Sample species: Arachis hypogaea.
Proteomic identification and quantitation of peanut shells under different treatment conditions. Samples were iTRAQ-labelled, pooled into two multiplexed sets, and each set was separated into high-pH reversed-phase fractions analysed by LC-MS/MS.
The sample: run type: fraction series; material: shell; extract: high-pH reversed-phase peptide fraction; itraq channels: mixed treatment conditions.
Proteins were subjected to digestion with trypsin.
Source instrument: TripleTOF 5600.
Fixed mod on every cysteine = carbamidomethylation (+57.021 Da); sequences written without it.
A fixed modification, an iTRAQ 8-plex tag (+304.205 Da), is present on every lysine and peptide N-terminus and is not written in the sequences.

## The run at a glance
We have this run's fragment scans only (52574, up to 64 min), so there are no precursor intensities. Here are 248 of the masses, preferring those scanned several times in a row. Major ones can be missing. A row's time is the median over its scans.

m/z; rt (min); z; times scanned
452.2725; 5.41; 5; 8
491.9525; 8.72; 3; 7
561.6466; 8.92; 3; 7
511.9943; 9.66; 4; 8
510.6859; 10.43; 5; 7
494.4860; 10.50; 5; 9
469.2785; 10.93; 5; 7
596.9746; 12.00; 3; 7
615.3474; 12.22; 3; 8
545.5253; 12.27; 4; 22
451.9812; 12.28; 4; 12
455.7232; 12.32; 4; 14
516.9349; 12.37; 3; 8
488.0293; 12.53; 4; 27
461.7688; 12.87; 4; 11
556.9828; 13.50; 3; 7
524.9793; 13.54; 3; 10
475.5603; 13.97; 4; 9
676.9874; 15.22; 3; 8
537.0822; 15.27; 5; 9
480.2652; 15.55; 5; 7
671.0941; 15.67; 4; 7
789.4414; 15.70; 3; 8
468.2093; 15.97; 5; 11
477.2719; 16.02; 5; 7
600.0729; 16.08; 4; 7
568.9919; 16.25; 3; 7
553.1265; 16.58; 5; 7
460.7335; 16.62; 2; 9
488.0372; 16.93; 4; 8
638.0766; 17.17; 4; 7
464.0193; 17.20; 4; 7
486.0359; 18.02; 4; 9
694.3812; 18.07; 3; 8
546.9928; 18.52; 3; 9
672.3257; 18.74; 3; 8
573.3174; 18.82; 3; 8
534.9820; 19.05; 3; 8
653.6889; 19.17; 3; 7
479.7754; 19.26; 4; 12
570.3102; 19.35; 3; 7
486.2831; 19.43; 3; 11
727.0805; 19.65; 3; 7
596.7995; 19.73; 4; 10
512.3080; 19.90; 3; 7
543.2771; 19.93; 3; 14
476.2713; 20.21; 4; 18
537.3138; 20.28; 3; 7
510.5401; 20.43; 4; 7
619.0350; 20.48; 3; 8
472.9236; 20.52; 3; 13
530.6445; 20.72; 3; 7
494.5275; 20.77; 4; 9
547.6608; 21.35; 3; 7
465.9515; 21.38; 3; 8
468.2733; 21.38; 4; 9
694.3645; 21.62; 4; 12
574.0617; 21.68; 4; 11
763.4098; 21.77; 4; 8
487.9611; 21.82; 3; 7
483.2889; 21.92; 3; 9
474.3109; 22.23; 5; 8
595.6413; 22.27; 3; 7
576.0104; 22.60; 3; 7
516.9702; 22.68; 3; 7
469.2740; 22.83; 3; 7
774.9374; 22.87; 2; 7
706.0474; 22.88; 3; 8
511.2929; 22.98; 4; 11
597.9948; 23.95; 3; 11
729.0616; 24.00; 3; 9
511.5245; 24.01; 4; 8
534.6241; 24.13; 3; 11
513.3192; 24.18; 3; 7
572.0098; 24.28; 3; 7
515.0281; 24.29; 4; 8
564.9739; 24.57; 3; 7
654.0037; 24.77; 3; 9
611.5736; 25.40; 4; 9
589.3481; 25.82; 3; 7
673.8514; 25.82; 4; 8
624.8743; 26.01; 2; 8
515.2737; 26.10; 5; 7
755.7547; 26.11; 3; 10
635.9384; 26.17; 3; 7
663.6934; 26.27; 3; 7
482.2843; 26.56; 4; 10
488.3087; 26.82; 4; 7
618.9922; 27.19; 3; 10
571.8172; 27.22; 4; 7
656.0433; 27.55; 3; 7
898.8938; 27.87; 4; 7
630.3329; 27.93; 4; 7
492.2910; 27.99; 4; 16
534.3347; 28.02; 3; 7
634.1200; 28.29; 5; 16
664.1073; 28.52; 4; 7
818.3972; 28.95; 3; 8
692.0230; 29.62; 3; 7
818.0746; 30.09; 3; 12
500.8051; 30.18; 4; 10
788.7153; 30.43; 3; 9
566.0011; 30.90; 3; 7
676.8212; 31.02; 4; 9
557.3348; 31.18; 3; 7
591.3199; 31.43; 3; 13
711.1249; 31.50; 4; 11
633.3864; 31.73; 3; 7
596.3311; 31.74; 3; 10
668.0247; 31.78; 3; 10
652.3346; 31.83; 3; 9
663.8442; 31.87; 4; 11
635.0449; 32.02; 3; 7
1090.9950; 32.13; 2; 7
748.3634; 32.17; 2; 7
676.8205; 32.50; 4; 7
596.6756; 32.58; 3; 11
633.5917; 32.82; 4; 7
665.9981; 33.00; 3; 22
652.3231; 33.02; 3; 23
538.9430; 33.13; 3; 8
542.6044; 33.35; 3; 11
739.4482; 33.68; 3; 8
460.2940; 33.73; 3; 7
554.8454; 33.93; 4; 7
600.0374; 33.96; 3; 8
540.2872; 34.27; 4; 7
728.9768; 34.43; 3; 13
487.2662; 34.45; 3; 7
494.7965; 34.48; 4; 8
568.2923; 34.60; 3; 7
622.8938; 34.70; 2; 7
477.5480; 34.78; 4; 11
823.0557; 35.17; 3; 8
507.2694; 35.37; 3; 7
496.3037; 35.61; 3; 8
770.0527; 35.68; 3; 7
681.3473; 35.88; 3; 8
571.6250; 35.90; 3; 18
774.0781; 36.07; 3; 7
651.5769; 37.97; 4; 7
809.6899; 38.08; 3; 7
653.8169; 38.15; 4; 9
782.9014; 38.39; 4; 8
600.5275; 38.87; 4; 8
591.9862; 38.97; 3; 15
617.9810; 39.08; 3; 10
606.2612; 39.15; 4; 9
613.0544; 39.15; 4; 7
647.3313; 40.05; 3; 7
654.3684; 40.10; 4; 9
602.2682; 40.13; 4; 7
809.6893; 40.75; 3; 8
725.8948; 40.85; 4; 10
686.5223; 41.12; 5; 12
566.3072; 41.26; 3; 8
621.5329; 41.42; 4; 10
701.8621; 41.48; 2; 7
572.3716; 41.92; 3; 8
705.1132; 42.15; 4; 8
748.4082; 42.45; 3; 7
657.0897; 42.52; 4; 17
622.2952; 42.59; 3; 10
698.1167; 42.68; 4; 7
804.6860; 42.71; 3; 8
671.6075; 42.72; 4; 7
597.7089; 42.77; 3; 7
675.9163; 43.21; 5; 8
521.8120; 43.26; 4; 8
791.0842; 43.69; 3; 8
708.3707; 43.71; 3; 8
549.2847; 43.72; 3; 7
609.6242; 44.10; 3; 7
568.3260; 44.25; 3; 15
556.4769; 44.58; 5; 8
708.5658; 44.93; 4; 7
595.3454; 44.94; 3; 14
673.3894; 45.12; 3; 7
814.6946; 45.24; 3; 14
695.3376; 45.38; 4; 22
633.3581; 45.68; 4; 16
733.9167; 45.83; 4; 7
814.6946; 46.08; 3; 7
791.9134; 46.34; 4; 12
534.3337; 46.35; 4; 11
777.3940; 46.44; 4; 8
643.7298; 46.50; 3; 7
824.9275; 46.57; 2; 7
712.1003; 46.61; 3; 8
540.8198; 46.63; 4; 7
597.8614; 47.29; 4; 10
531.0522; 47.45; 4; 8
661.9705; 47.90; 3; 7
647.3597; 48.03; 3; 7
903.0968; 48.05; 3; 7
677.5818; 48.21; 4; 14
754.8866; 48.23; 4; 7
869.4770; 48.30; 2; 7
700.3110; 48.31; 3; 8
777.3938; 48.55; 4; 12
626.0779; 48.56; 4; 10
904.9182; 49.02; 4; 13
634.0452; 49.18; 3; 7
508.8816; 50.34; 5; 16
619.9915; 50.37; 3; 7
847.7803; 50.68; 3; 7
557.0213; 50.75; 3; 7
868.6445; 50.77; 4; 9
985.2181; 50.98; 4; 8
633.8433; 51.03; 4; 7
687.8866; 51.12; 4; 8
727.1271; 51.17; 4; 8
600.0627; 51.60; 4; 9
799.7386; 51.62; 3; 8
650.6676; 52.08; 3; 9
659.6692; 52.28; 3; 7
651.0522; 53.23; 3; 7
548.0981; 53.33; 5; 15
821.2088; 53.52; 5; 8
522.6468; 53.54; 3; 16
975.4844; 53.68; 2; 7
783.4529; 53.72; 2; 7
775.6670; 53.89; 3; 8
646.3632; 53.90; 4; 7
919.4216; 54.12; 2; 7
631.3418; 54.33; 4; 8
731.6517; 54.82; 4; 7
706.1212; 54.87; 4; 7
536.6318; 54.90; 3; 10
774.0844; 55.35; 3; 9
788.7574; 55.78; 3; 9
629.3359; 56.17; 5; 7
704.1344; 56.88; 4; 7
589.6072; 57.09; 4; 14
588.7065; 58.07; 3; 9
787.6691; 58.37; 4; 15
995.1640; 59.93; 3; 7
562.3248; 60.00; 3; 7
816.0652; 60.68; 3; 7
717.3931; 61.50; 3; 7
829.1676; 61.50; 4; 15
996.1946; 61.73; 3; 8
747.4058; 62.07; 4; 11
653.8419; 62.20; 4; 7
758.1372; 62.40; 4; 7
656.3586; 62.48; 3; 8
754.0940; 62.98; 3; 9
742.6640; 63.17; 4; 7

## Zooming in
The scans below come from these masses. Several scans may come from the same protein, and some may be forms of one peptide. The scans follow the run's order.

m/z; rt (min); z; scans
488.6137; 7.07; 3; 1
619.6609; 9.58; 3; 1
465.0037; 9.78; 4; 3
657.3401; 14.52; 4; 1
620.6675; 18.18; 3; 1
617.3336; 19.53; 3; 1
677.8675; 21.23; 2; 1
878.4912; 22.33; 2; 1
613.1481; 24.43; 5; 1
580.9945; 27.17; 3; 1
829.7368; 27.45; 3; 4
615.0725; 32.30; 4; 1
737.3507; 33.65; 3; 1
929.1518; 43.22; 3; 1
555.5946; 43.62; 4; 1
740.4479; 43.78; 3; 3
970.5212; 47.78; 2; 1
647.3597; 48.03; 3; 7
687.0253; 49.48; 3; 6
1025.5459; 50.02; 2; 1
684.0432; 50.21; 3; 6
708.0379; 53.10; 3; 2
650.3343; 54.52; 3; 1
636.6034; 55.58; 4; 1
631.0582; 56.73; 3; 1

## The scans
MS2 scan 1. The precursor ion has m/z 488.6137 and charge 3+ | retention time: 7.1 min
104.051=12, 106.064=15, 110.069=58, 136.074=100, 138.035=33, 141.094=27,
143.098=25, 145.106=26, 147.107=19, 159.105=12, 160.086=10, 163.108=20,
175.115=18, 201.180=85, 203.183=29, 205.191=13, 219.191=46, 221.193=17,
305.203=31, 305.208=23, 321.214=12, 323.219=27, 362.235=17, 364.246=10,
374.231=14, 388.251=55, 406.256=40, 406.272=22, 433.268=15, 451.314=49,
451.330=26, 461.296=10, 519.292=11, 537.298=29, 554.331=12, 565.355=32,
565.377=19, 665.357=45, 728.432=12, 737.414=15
Hits:
1. TMQAYNK (confidence 99%)
Assigned peaks:
y1: 451.31
y2: 565.36
y3: 728.43
b1: 406.26
b2: 537.30
b3: 665.36
b2-H2O: 519.29
immonium M: 104.05
immonium Y: 136.07
whole tag: 305.21

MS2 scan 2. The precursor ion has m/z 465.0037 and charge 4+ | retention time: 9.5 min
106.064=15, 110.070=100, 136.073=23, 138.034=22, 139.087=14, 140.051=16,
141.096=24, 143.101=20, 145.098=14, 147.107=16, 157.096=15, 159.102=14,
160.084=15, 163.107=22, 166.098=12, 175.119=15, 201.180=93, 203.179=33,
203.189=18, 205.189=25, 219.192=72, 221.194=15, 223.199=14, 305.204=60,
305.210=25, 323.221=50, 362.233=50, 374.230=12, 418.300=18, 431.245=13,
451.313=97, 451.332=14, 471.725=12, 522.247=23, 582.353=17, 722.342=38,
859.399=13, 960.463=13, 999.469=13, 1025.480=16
Hits:
1. GMNDHTTITMK (confidence 99%)
Assigned peaks:
y1: 451.31
y2: 582.35
b1: 362.23
b4: 722.34
b5: 859.40
b6: 960.46
b6-H2O++: 471.73
b7-H2O++: 522.25
immonium H: 110.07
whole tag: 305.21

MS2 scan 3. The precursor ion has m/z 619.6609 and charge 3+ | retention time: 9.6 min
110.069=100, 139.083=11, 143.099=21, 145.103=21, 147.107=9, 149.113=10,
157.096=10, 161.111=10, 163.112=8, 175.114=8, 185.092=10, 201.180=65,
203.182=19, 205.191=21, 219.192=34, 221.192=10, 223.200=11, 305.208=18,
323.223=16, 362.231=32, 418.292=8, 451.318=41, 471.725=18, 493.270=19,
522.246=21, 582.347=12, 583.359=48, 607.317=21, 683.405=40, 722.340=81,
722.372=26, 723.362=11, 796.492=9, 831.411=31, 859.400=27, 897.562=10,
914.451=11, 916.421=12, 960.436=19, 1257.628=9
The same neutral mass as scan 2, in a different charge state and at about the same time. Recurring here: that scan's b1, b4, b5, y1 and y2.
Hits:
1. GMNDHTTITMK (confidence 99%)
Assigned peaks:
y1: 451.32
y2: 582.35
y3: 683.41
y4: 796.49
b1: 362.23
b2: 493.27
b3: 607.32
b4: 722.34
b5: 859.40
b6: 960.44
b6-H2O++: 471.73
b7-H2O++: 522.25
b9-H2O: 1257.63
immonium H: 110.07

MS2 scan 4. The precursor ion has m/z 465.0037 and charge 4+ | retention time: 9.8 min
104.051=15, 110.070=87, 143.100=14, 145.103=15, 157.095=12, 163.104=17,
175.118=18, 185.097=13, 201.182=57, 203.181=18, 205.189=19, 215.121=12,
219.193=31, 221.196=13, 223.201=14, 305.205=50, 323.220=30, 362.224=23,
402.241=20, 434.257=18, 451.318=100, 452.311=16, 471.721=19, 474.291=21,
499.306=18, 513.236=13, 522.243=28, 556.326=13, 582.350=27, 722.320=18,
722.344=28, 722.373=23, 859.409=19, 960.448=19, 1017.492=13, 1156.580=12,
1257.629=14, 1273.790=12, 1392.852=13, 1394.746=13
Same precursor as scan 2 and at about the same time. Recurring here: that scan's b4, b5, b6, y1 and y2.
Hits:
1. GMNDHTTITMK (confidence 99%)
Assigned peaks:
y1: 451.32
y2: 582.35
b4: 722.34
b5: 859.41
b6: 960.45
b6-H2O++: 471.72
b7-H2O++: 522.24
b8-H2O: 1156.58
b9-H2O: 1257.63
immonium M: 104.05
immonium H: 110.07

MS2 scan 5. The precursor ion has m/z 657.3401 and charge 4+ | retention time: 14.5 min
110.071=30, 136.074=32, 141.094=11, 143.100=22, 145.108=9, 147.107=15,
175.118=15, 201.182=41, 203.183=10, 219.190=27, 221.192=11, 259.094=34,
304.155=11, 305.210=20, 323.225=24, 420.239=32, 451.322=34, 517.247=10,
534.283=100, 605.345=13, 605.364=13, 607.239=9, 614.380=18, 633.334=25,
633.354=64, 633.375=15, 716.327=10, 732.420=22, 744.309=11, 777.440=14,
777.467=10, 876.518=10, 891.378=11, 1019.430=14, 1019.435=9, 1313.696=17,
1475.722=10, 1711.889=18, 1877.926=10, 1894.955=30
Hits:
1. N[Deamidated]NVVPEHNEHFQVYYK (confidence 95%)
Assigned peaks:
y1: 451.32
y2: 614.38
y3: 777.44
y4: 876.52
y12: 1894.96
b1: 420.24
b2: 534.28
b3: 633.35
b4: 732.42
b10: 1475.72
y12-NH3: 1877.93
b2-NH3: 517.25
a3: 605.36
int(PEHNEH): 744.31
immonium H: 110.07
immonium Y: 136.07

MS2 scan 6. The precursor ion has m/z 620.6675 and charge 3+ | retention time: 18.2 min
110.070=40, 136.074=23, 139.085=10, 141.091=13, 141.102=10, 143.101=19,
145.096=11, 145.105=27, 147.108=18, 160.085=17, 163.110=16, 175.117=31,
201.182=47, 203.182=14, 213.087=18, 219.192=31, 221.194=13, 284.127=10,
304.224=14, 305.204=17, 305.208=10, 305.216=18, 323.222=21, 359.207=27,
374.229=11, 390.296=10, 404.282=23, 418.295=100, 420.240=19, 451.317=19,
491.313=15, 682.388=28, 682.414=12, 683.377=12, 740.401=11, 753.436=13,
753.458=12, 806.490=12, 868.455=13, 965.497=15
Hits:
1. LPTTNPDAPVM[Oxidation]LDR (confidence 60%)
Assigned peaks:
y1: 175.12
b1: 418.30
y6-CH4SO: 682.39
y8-CH4SO: 868.46
a1: 390.30

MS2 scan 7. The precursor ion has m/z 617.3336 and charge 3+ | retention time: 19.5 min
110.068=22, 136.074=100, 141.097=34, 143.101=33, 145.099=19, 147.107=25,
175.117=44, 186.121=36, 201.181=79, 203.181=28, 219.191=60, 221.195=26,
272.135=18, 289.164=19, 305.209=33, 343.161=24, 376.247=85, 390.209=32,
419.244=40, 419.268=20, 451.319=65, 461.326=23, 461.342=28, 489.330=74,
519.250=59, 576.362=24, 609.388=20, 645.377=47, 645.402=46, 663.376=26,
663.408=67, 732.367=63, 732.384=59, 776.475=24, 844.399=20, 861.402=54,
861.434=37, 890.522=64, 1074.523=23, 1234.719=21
Hits:
1. AISSRARWSMPQR (confidence 80%)
Assigned peaks:
y1: 175.12
b1: 376.25
b2: 489.33
b3: 576.36
b6: 890.52
b4-H2O: 645.38
whole tag: 305.21

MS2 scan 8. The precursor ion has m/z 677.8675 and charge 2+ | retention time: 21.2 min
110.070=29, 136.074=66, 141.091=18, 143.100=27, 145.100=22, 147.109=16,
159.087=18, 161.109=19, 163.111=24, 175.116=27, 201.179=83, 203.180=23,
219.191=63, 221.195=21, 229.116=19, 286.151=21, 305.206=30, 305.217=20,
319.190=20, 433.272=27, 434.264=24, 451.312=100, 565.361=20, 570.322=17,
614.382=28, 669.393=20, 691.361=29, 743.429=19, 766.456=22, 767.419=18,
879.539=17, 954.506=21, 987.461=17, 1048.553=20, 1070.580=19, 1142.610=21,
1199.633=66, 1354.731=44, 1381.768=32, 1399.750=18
Hits: unknown

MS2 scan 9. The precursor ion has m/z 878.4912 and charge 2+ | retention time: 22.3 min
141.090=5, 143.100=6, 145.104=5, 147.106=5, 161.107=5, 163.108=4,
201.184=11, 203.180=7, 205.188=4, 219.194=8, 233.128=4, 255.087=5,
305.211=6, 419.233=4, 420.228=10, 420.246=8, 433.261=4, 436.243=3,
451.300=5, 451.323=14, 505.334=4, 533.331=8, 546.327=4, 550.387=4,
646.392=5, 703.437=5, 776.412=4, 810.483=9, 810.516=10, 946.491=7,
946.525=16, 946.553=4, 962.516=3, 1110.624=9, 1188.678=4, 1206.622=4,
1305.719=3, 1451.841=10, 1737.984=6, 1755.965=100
Hits:
1. DLLGGADPYVK (confidence 95%)
Assigned peaks:
y1: 451.32
y2: 550.39
y4: 810.52
y8: 1110.62
b1: 420.25
b2: 533.33
b4: 703.44
b7: 946.53
b10: 1305.72
a2: 505.33

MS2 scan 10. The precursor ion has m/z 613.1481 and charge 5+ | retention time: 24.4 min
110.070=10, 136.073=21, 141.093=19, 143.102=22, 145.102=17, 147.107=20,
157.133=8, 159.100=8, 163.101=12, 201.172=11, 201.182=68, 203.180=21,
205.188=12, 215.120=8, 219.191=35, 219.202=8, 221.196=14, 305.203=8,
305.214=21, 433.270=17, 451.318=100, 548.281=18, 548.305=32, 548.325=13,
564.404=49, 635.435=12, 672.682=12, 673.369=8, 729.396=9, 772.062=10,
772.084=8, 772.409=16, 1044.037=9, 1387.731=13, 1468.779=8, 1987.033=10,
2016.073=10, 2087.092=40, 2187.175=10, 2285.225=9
Hits:
1. QDYKEDITREEAVQLALK (confidence 99%)
Assigned peaks:
y1: 451.32
y2: 564.40
y3: 635.44
b1: 433.27
b2: 548.31
b6: 1387.73
b11: 2016.07
b11+++: 672.68
b12: 2087.09
b12++: 1044.04
b13+++: 729.40
b14+++: 772.08
immonium Y: 136.07
whole tag: 305.21

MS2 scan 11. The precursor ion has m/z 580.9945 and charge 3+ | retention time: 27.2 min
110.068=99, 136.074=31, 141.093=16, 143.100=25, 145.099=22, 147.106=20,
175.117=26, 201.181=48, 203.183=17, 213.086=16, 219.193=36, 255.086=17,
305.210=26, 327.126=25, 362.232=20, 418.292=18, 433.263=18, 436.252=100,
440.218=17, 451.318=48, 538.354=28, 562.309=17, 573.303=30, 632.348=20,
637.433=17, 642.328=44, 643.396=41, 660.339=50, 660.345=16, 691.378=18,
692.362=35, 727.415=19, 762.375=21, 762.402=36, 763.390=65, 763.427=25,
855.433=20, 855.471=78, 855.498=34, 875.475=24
Hits:
1. MHSLLPDNLQLR (confidence 99%)
Assigned peaks:
y1: 175.12
y5: 643.40
y7: 855.47
b1: 436.25
b2: 573.30
b3: 660.35
b3-H2O: 642.33
a3: 632.35
immonium H: 110.07
whole tag: 305.21

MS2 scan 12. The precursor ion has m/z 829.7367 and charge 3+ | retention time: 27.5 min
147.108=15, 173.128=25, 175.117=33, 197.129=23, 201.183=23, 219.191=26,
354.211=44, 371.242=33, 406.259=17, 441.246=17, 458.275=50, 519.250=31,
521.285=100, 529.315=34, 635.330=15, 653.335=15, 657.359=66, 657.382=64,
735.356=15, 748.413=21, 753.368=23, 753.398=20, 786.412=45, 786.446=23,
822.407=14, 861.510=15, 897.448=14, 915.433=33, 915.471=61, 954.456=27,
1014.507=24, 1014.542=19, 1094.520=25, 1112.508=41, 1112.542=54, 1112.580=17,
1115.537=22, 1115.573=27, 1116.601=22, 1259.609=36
Hits:
1. TDMTSNTGFITVEEGAASPVR (confidence 99%)
Assigned peaks:
y1: 175.12
y3: 371.24
y4: 458.28
y5: 529.32
y7: 657.36
y8: 786.41
y9: 915.47
y10: 1014.51
y11: 1115.57
b1: 406.26
b2: 521.29
b4: 753.37
b6: 954.46
b8: 1112.51
b9: 1259.61
y3-NH3: 354.21
y4-NH3: 441.25
y9-H2O: 897.45
b4-H2O: 735.36
b5-H2O: 822.41
b8-H2O: 1094.52
int(PV): 197.13

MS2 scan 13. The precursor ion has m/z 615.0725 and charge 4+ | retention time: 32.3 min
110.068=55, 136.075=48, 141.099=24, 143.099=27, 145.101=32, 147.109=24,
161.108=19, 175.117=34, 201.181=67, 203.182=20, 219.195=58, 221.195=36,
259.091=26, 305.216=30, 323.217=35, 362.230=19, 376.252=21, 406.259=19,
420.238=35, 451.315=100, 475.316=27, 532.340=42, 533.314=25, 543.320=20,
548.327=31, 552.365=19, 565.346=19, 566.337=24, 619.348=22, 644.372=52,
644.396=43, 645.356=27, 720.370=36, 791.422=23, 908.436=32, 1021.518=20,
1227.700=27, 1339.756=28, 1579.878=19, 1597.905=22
Hits:
1. N[Deamidated]EDGVSLSALNLMNQDK (confidence 45%)
2. NEDGVSLSALNLMNQDK isolated at M+1 (confidence 5%)
The extra dalton could be deamidation or an isotope peak.
Assigned peaks (first sequence):
y1: 451.32
y2: 566.34
b1: 420.24
y2-H2O: 548.33
y4-NH3: 791.42

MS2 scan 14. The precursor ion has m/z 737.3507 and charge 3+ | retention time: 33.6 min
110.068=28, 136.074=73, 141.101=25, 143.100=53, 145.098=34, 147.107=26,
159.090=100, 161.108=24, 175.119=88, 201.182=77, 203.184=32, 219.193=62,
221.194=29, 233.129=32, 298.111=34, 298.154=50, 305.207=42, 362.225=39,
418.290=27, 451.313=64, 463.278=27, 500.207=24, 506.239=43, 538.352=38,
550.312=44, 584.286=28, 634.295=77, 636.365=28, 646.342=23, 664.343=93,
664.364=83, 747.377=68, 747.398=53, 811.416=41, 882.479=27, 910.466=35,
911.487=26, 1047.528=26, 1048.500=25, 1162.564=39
Hits:
1. GTSNPTDADNWIQAMER (confidence 99%)
Assigned peaks:
y1: 175.12
y4: 506.24
y5: 634.30
y6: 747.38
b2: 463.28
b3: 550.31
b4: 664.36
b8: 1048.50
b4-H2O: 646.34
immonium W: 159.09

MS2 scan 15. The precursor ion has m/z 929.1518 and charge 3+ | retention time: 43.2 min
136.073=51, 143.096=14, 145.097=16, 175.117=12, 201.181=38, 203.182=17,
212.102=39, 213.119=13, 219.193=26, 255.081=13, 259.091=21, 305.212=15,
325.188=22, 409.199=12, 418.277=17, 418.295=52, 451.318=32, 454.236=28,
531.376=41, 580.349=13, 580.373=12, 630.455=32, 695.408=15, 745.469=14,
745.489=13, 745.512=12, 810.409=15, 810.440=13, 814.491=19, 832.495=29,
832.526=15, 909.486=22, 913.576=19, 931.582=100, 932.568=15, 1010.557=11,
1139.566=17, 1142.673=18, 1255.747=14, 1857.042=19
Hits:
1. LLVN[Deamidated]SVPNLEYVETVDDEK (confidence 99%)
Assigned peaks:
y1: 451.32
y4: 810.41
y5: 909.49
y7: 1139.57
b1: 418.30
b2: 531.38
b3: 630.46
b4: 745.47
b5: 832.50
b6: 931.58
b8: 1142.67
b9: 1255.75
b5-H2O: 814.49
b6-H2O: 913.58
int(PN): 212.10
int(PNL): 325.19
immonium Y: 136.07
whole tag: 305.21

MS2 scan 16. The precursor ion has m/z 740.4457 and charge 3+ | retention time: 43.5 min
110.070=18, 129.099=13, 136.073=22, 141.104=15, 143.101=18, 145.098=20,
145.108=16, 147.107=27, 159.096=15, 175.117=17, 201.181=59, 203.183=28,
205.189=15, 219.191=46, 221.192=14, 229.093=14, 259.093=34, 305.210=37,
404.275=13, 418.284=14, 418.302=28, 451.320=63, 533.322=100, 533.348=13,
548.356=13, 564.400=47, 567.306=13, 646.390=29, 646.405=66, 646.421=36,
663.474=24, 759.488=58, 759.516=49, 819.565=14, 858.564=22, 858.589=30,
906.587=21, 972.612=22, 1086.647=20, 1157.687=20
Hits:
1. LDILVNNAGVSGVVIK (confidence 99%)
Assigned peaks:
y1: 451.32
y2: 564.40
y3: 663.47
y5: 819.57
y6: 906.59
b1: 418.30
b2: 533.32
b3: 646.41
b4: 759.49
b5: 858.56
b6: 972.61
b7: 1086.65
b8: 1157.69
int(NN): 229.09

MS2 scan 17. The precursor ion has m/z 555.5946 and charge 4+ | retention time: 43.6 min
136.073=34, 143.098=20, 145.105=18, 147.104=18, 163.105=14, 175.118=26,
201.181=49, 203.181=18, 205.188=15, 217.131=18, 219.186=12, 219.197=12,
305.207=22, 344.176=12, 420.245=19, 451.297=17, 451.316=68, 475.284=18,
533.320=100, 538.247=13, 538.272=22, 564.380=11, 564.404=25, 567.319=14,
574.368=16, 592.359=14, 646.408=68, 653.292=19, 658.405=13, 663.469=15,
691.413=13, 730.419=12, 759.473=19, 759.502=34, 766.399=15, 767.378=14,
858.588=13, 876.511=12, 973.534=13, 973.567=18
Same neutral mass as scan 16, at another charge and at about the same time. The peaks in common include that scan's b2, b3, b4, y1, y2 and y3.
Hits:
1. LDILVNNAGVSGVVIK (confidence 90%)
Assigned peaks:
y1: 451.32
y2: 564.40
y3: 663.47
b2: 533.32
b3: 646.41
b4: 759.50

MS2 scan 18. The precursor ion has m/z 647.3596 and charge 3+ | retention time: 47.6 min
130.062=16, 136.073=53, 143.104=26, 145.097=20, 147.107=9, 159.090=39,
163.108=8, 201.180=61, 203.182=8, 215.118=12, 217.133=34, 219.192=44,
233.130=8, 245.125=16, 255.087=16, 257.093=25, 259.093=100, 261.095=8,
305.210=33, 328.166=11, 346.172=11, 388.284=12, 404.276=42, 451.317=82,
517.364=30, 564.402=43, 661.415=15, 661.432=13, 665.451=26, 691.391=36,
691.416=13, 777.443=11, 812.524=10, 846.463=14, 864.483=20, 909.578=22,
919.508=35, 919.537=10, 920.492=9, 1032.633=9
Hits:
1. VLMESWYYLK (confidence 99%)
Assigned peaks:
y1: 451.32
y2: 564.40
b1: 404.28
b2: 517.36
b4: 777.44
b5: 864.48
b5-H2O: 846.46
immonium Y: 136.07
immonium W: 159.09
whole tag: 305.21

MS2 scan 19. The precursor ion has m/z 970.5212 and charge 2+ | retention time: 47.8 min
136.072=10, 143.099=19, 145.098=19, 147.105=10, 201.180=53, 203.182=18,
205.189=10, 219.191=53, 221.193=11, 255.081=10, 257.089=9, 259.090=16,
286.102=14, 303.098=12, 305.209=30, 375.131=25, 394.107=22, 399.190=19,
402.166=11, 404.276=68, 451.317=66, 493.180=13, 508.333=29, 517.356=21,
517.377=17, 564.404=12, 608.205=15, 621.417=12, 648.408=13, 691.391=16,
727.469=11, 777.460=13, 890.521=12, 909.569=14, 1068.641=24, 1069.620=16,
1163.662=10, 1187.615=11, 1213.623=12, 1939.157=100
The same neutral mass as scan 18, in a different charge state and at about the same time. Shared peaks include scan 18's b1, b2, b4, y1 and y2.
Hits:
1. VLMESWYYLK (confidence 99%)
Assigned peaks:
y1: 451.32
y2: 564.40
y3: 727.47
y4: 890.52
y6: 1163.66
b1: 404.28
b2: 517.36
b3: 648.41
b4: 777.46
b7: 1213.62

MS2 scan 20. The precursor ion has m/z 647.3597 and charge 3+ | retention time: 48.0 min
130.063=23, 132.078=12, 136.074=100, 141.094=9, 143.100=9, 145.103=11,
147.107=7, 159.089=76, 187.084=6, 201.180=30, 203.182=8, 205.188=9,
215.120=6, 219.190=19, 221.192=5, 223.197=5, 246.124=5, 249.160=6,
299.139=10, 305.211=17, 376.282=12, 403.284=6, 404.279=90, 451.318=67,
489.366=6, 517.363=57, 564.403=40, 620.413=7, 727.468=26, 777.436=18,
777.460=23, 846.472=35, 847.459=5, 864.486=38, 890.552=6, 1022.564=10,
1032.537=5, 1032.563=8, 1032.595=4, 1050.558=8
The same precursor as scan 18 and at about the same time. The peaks in common include scan 18's b1, b2, b4, b5, y1 and y2.
Hits:
1. VLMESWYYLK (confidence 99%)
Assigned peaks:
y1: 451.32
y2: 564.40
y3: 727.47
b1: 404.28
b2: 517.36
b4: 777.46
b5: 864.49
b6: 1050.56
b5-H2O: 846.47
b6-H2O: 1032.54
a1: 376.28
a2: 489.37
a3: 620.41
a6: 1022.56
immonium Y: 136.07
immonium W: 159.09
whole tag: 305.21

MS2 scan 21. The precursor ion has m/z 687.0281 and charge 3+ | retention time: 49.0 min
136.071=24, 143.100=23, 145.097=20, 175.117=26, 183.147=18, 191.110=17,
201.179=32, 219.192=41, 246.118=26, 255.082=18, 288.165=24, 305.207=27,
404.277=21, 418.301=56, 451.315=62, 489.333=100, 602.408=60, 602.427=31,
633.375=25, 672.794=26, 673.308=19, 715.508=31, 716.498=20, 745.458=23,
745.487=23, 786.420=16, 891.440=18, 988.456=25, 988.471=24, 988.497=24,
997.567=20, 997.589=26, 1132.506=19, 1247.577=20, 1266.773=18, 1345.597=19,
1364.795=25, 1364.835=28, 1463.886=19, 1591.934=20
Hits:
1. LALLPN[Deamidated]GSPSGFFYDR (confidence 80%)
2. LALLPNGSPSGFFYDR isolated at M+1 (confidence 5%)
The extra dalton could be deamidation or an isotope peak.
Assigned peaks (first sequence):
y1: 175.12
y8: 988.46
y10: 1132.51
y12++: 672.79
b1: 418.30
b2: 489.33
b3: 602.43
b4: 715.51

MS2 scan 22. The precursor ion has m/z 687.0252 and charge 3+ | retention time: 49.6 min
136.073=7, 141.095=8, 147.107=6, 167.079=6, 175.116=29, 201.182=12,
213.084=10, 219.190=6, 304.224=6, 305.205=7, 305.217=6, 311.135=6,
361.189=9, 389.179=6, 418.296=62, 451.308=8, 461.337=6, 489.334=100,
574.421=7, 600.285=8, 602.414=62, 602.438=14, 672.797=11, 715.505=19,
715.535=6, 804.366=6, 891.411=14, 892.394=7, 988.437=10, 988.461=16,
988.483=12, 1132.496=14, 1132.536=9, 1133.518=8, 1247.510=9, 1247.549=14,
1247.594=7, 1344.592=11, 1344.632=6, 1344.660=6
Hits:
1. LALLPN[Deamidated]GSPSGFFYDR (confidence 98%)
Assigned peaks:
y1: 175.12
y4: 600.29
y6: 804.37
y7: 891.41
y8: 988.46
y10: 1132.50
y11: 1247.55
y12: 1344.59
y12++: 672.80
b1: 418.30
b2: 489.33
b3: 602.41
b4: 715.51
a2: 461.34
a3: 574.42
int(PSGF): 389.18
immonium Y: 136.07

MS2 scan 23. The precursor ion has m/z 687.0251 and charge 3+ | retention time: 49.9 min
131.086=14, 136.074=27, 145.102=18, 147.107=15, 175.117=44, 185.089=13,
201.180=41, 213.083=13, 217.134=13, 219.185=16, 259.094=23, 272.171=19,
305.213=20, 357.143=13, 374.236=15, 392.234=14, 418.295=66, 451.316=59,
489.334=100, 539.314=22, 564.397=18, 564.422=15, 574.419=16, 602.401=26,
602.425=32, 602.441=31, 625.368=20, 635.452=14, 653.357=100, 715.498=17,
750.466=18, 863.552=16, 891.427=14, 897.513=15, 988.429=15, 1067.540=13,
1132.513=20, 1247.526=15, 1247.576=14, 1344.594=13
Same precursor as scan 22 and at about the same time. Recurring here: scan 22's b1, b2, b3, b4, y1, y10, y11 and y12.
Hits:
1. LALLPN[Deamidated]GSPSGFFYDR (confidence 70%)
Assigned peaks:
y1: 175.12
y10: 1132.51
y11: 1247.53
y12: 1344.59
b1: 418.30
b2: 489.33
b3: 602.43
b4: 715.50
a3: 574.42
int(PN[Deamidated]GS): 357.14
immonium Y: 136.07
whole tag: 305.21

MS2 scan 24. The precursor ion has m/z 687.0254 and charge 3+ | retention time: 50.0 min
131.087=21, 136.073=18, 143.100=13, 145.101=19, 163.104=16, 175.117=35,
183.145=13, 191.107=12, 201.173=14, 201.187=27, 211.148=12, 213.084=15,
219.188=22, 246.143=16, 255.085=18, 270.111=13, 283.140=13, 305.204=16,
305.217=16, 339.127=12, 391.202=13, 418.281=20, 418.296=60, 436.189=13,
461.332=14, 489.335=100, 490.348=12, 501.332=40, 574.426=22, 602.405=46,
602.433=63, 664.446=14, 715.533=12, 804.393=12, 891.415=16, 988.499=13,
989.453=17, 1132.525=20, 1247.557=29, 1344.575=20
Hits:
1. LALLPN[Deamidated]GSPSGFFYDR (confidence 45%)
Assigned peaks:
y1: 175.12
y7: 891.42
y10: 1132.53
y11: 1247.56
y12: 1344.58
b1: 418.30
b2: 489.34
y3-NH3: 436.19
a2: 461.33
a3: 574.43
int(PN[Deamidated]G): 270.11
immonium Y: 136.07

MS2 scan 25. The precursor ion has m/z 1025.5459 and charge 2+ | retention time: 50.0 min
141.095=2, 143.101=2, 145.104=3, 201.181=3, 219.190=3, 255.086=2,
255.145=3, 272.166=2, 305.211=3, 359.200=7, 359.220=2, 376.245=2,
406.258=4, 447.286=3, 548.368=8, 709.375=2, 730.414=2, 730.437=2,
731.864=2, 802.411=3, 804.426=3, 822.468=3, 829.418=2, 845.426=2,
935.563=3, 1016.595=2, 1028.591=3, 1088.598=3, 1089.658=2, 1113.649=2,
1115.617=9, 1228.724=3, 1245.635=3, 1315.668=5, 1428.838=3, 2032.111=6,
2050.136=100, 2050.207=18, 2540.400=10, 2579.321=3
Hits:
1. TSESLLSLLQLSDSPR (confidence 90%)
Assigned peaks:
y3: 359.20
y7: 802.41
y9: 1028.59
y10: 1115.62
y11: 1228.72
y13: 1428.84
b1: 406.26
b4: 709.38
b5: 822.47
y2-NH3: 255.15
b5-H2O: 804.43

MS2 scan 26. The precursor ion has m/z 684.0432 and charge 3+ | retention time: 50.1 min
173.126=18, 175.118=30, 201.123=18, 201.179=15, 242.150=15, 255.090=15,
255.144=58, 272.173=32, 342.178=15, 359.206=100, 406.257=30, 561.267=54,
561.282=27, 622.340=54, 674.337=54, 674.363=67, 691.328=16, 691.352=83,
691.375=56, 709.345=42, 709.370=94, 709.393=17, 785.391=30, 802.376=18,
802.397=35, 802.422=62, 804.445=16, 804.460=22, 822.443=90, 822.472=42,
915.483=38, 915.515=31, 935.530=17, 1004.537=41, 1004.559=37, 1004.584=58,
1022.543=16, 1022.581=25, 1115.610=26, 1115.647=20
Same neutral mass as scan 25, at another charge and at about the same time. Recurring here: scan 25's b1, b4, y3, y7 and y10.
Hits:
1. TSESLLSLLQLSDSPR (confidence 99%)
Assigned peaks:
y1: 175.12
y2: 272.17
y3: 359.21
y5: 561.27
y6: 674.34
y7: 802.40
y8: 915.48
y10: 1115.61
b1: 406.26
b3: 622.34
b4: 709.37
b5: 822.44
b6: 935.53
b7: 1022.58
y2-NH3: 255.14
y3-NH3: 342.18
y7-NH3: 785.39
b4-H2O: 691.35
b5-H2O: 804.45
b7-H2O: 1004.56
int(SL): 201.12
int(LQ): 242.15

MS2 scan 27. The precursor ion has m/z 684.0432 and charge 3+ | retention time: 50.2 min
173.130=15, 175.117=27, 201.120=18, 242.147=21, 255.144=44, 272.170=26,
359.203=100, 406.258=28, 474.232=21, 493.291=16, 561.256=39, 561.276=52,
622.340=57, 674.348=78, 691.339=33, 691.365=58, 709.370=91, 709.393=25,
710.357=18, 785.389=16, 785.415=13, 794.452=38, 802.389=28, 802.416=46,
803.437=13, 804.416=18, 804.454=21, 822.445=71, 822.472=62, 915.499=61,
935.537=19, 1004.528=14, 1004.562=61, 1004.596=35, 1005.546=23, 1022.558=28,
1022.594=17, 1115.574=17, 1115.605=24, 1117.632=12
Same precursor as scan 26 and at about the same time. Shared peaks include scan 26's y1, y2, y3, y5, y6, y7, y8 and y10.
Hits:
1. TSESLLSLLQLSDSPR (confidence 99%)
Assigned peaks:
y1: 175.12
y2: 272.17
y3: 359.20
y4: 474.23
y5: 561.26
y6: 674.35
y7: 802.42
y8: 915.50
y10: 1115.61
b1: 406.26
b2: 493.29
b3: 622.34
b4: 709.37
b5: 822.45
b6: 935.54
b7: 1022.56
y2-NH3: 255.14
y7-NH3: 785.39
b4-H2O: 691.37
b5-H2O: 804.45
b7-H2O: 1004.56
b8-H2O: 1117.63
a5: 794.45

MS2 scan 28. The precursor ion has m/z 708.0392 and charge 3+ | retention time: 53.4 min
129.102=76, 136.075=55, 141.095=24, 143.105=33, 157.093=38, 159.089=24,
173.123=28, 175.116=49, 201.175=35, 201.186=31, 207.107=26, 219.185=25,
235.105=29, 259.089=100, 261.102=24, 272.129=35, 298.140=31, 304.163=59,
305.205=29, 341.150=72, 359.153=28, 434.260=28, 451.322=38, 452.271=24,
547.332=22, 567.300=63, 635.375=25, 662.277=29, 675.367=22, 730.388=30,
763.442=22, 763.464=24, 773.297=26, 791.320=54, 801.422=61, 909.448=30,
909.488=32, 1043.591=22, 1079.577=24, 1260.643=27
Hits:
1. FDYALEGISFQQMIR (confidence 90%)
Assigned peaks:
y1: 175.12
y5: 675.37
y7: 909.45
y9: 1079.58
b2: 567.30
b4: 801.42
immonium Y: 136.08

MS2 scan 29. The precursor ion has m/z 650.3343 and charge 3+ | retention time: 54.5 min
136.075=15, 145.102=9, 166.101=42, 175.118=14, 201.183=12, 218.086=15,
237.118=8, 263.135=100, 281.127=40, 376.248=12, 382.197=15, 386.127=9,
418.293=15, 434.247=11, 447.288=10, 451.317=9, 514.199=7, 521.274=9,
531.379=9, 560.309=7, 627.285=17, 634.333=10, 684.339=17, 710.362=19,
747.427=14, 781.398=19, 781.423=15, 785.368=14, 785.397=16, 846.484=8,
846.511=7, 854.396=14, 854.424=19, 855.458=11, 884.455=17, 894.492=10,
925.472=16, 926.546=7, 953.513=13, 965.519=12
Hits:
1. EFEALAMAAGFQGFR (confidence 90%)
Assigned peaks:
y1: 175.12
b3: 710.36
b4: 781.40
b6: 965.52

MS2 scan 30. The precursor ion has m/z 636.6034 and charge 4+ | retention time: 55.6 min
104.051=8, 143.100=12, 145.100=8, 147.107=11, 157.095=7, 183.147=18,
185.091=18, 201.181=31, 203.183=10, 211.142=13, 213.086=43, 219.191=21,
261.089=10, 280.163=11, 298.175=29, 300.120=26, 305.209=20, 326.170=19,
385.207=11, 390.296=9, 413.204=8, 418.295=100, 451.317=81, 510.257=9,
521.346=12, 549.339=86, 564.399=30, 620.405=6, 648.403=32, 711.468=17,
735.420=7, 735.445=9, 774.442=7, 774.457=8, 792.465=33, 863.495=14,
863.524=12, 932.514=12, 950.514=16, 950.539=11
Hits:
1. LMVSGASPLSPDIMEFLK (confidence 99%)
Assigned peaks:
y1: 451.32
y2: 564.40
y3: 711.47
b1: 418.30
b2: 549.34
b3: 648.40
b4: 735.45
b5: 792.47
b6: 863.50
b7: 950.54
b5-H2O: 774.44
b7-H2O: 932.51
a1: 390.30
a2: 521.35
a3: 620.41
int(PL-CO): 183.15
int(SP): 185.09
int(PL): 211.14
int(PD): 213.09
int(ME): 261.09
int(SPL-H2O): 280.16
int(SPL): 298.18
int(SPD): 300.12
int(PDI): 326.17
int(SPLS): 385.21
int(LSPD): 413.20
int(PLSPD): 510.26
immonium M: 104.05

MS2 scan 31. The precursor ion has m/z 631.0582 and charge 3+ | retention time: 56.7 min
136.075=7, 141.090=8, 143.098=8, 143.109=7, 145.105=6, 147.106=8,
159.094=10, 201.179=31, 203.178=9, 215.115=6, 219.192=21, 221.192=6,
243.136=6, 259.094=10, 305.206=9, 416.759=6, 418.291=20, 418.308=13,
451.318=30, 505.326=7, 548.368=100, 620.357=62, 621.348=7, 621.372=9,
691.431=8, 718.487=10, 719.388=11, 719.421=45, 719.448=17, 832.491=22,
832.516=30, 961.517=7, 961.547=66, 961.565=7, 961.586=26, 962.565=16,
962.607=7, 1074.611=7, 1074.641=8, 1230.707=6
Hits:
1. LSDVLELVGIPK (confidence 99%)
Assigned peaks:
y1: 451.32
y2: 548.37
y4: 718.49
b1: 418.29
b2: 505.33
b3: 620.36
b4: 719.42
b5: 832.52
b6: 961.55
b7: 1074.64
b9: 1230.71
a4: 691.43

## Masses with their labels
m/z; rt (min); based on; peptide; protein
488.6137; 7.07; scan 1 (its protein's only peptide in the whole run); TMQAYNK; High mobility group protein 1 (B4UW92) (rests on one peptide)
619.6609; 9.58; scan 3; GMNDHTTITMK; caffeate O-methyltransferase (A0A445B683)
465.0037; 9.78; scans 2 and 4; GMNDHTTITMK; caffeate O-methyltransferase (A0A445B683)
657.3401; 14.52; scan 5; N[Deamidated]NVVPEHNEHFQVYYK; Dolichyl-diphosphooligosaccharide--protein glycosyltransferase subunit 1 (A0A445CDB6)
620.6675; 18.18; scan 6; LPTTNPDAPVM[Oxidation]LDR (uncertain); caffeate O-methyltransferase (A0A445B683), if the peptide is right
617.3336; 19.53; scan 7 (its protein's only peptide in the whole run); AISSRARWSMPQR (uncertain); Uncharacterized protein (A0A445E8Y3), if the peptide is right (rests on one peptide)
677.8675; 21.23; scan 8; no label; -
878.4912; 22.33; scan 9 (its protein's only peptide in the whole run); DLLGGADPYVK; Synaptotagmin-2 (A0A444YGB7) (rests on one peptide)
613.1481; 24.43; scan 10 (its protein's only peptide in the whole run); QDYKEDITREEAVQLALK; Proteasome subunit alpha type (A0A444ZK37) (rests on one peptide)
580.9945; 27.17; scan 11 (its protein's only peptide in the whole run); MHSLLPDNLQLR; Alpha-dioxygenase (A0A444Z289) (rests on one peptide)
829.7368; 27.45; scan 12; TDMTSNTGFITVEEGAASPVR; (+)-neomenthol dehydrogenase (A0A445EH43)
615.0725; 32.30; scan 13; N[Deamidated]EDGVSLSALNLMNQDK (only a guess); caffeate O-methyltransferase (A0A445B683), if the peptide is right
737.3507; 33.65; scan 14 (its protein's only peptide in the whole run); GTSNPTDADNWIQAMER; RNA-directed DNA polymerase (A0A444Y1C0) (rests on one peptide)
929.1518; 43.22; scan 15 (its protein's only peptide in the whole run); LLVN[Deamidated]SVPNLEYVETVDDEK; Pyridoxal phosphate homeostasis protein (A0A445DJX5) (rests on one peptide)
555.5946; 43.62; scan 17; LDILVNNAGVSGVVIK; (+)-neomenthol dehydrogenase (A0A445EH43)
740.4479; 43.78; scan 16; LDILVNNAGVSGVVIK; (+)-neomenthol dehydrogenase (A0A445EH43)
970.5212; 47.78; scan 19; VLMESWYYLK; caffeate O-methyltransferase (A0A445B683)
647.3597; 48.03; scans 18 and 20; VLMESWYYLK; caffeate O-methyltransferase (A0A445B683)
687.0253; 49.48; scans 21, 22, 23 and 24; LALLPN[Deamidated]GSPSGFFYDR; (+)-neomenthol dehydrogenase (A0A445EH43)
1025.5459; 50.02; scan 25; TSESLLSLLQLSDSPR; (+)-neomenthol dehydrogenase (A0A445EH43)
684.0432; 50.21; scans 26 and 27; TSESLLSLLQLSDSPR; (+)-neomenthol dehydrogenase (A0A445EH43)
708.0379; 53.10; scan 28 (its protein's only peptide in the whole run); FDYALEGISFQQMIR; Protein kinase domain-containing protein (A0A444YQJ8) (rests on one peptide)
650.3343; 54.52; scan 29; EFEALAMAAGFQGFR; caffeate O-methyltransferase (A0A445B683)
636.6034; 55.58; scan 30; LMVSGASPLSPDIMEFLK; Long-chain-fatty-acid--CoA ligase (A0A444Z7I1)
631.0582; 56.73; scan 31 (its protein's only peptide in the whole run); LSDVLELVGIPK; Sulfite oxidase (A0A444YUR8) (rests on one peptide)

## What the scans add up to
- Scans 2, 3, 4, 18, 19, 20 and 29: 3 peptides of caffeate O-methyltransferase (Ahy_A10g048910, A0A445B683). These scans cover residues 135-144, 179-189 and 334-348 of its 365 residues. Scans 6 and 13 may belong here too.
- Scans 12, 16, 17, 21, 22, 25, 26 and 27: 4 peptides of (+)-neomenthol dehydrogenase (Ahy_A02g009446, A0A445EH43). These scans cover residues 328-343, 388-403 and 498-534 of its 540 residues. Scans 23 and 24 may belong here too.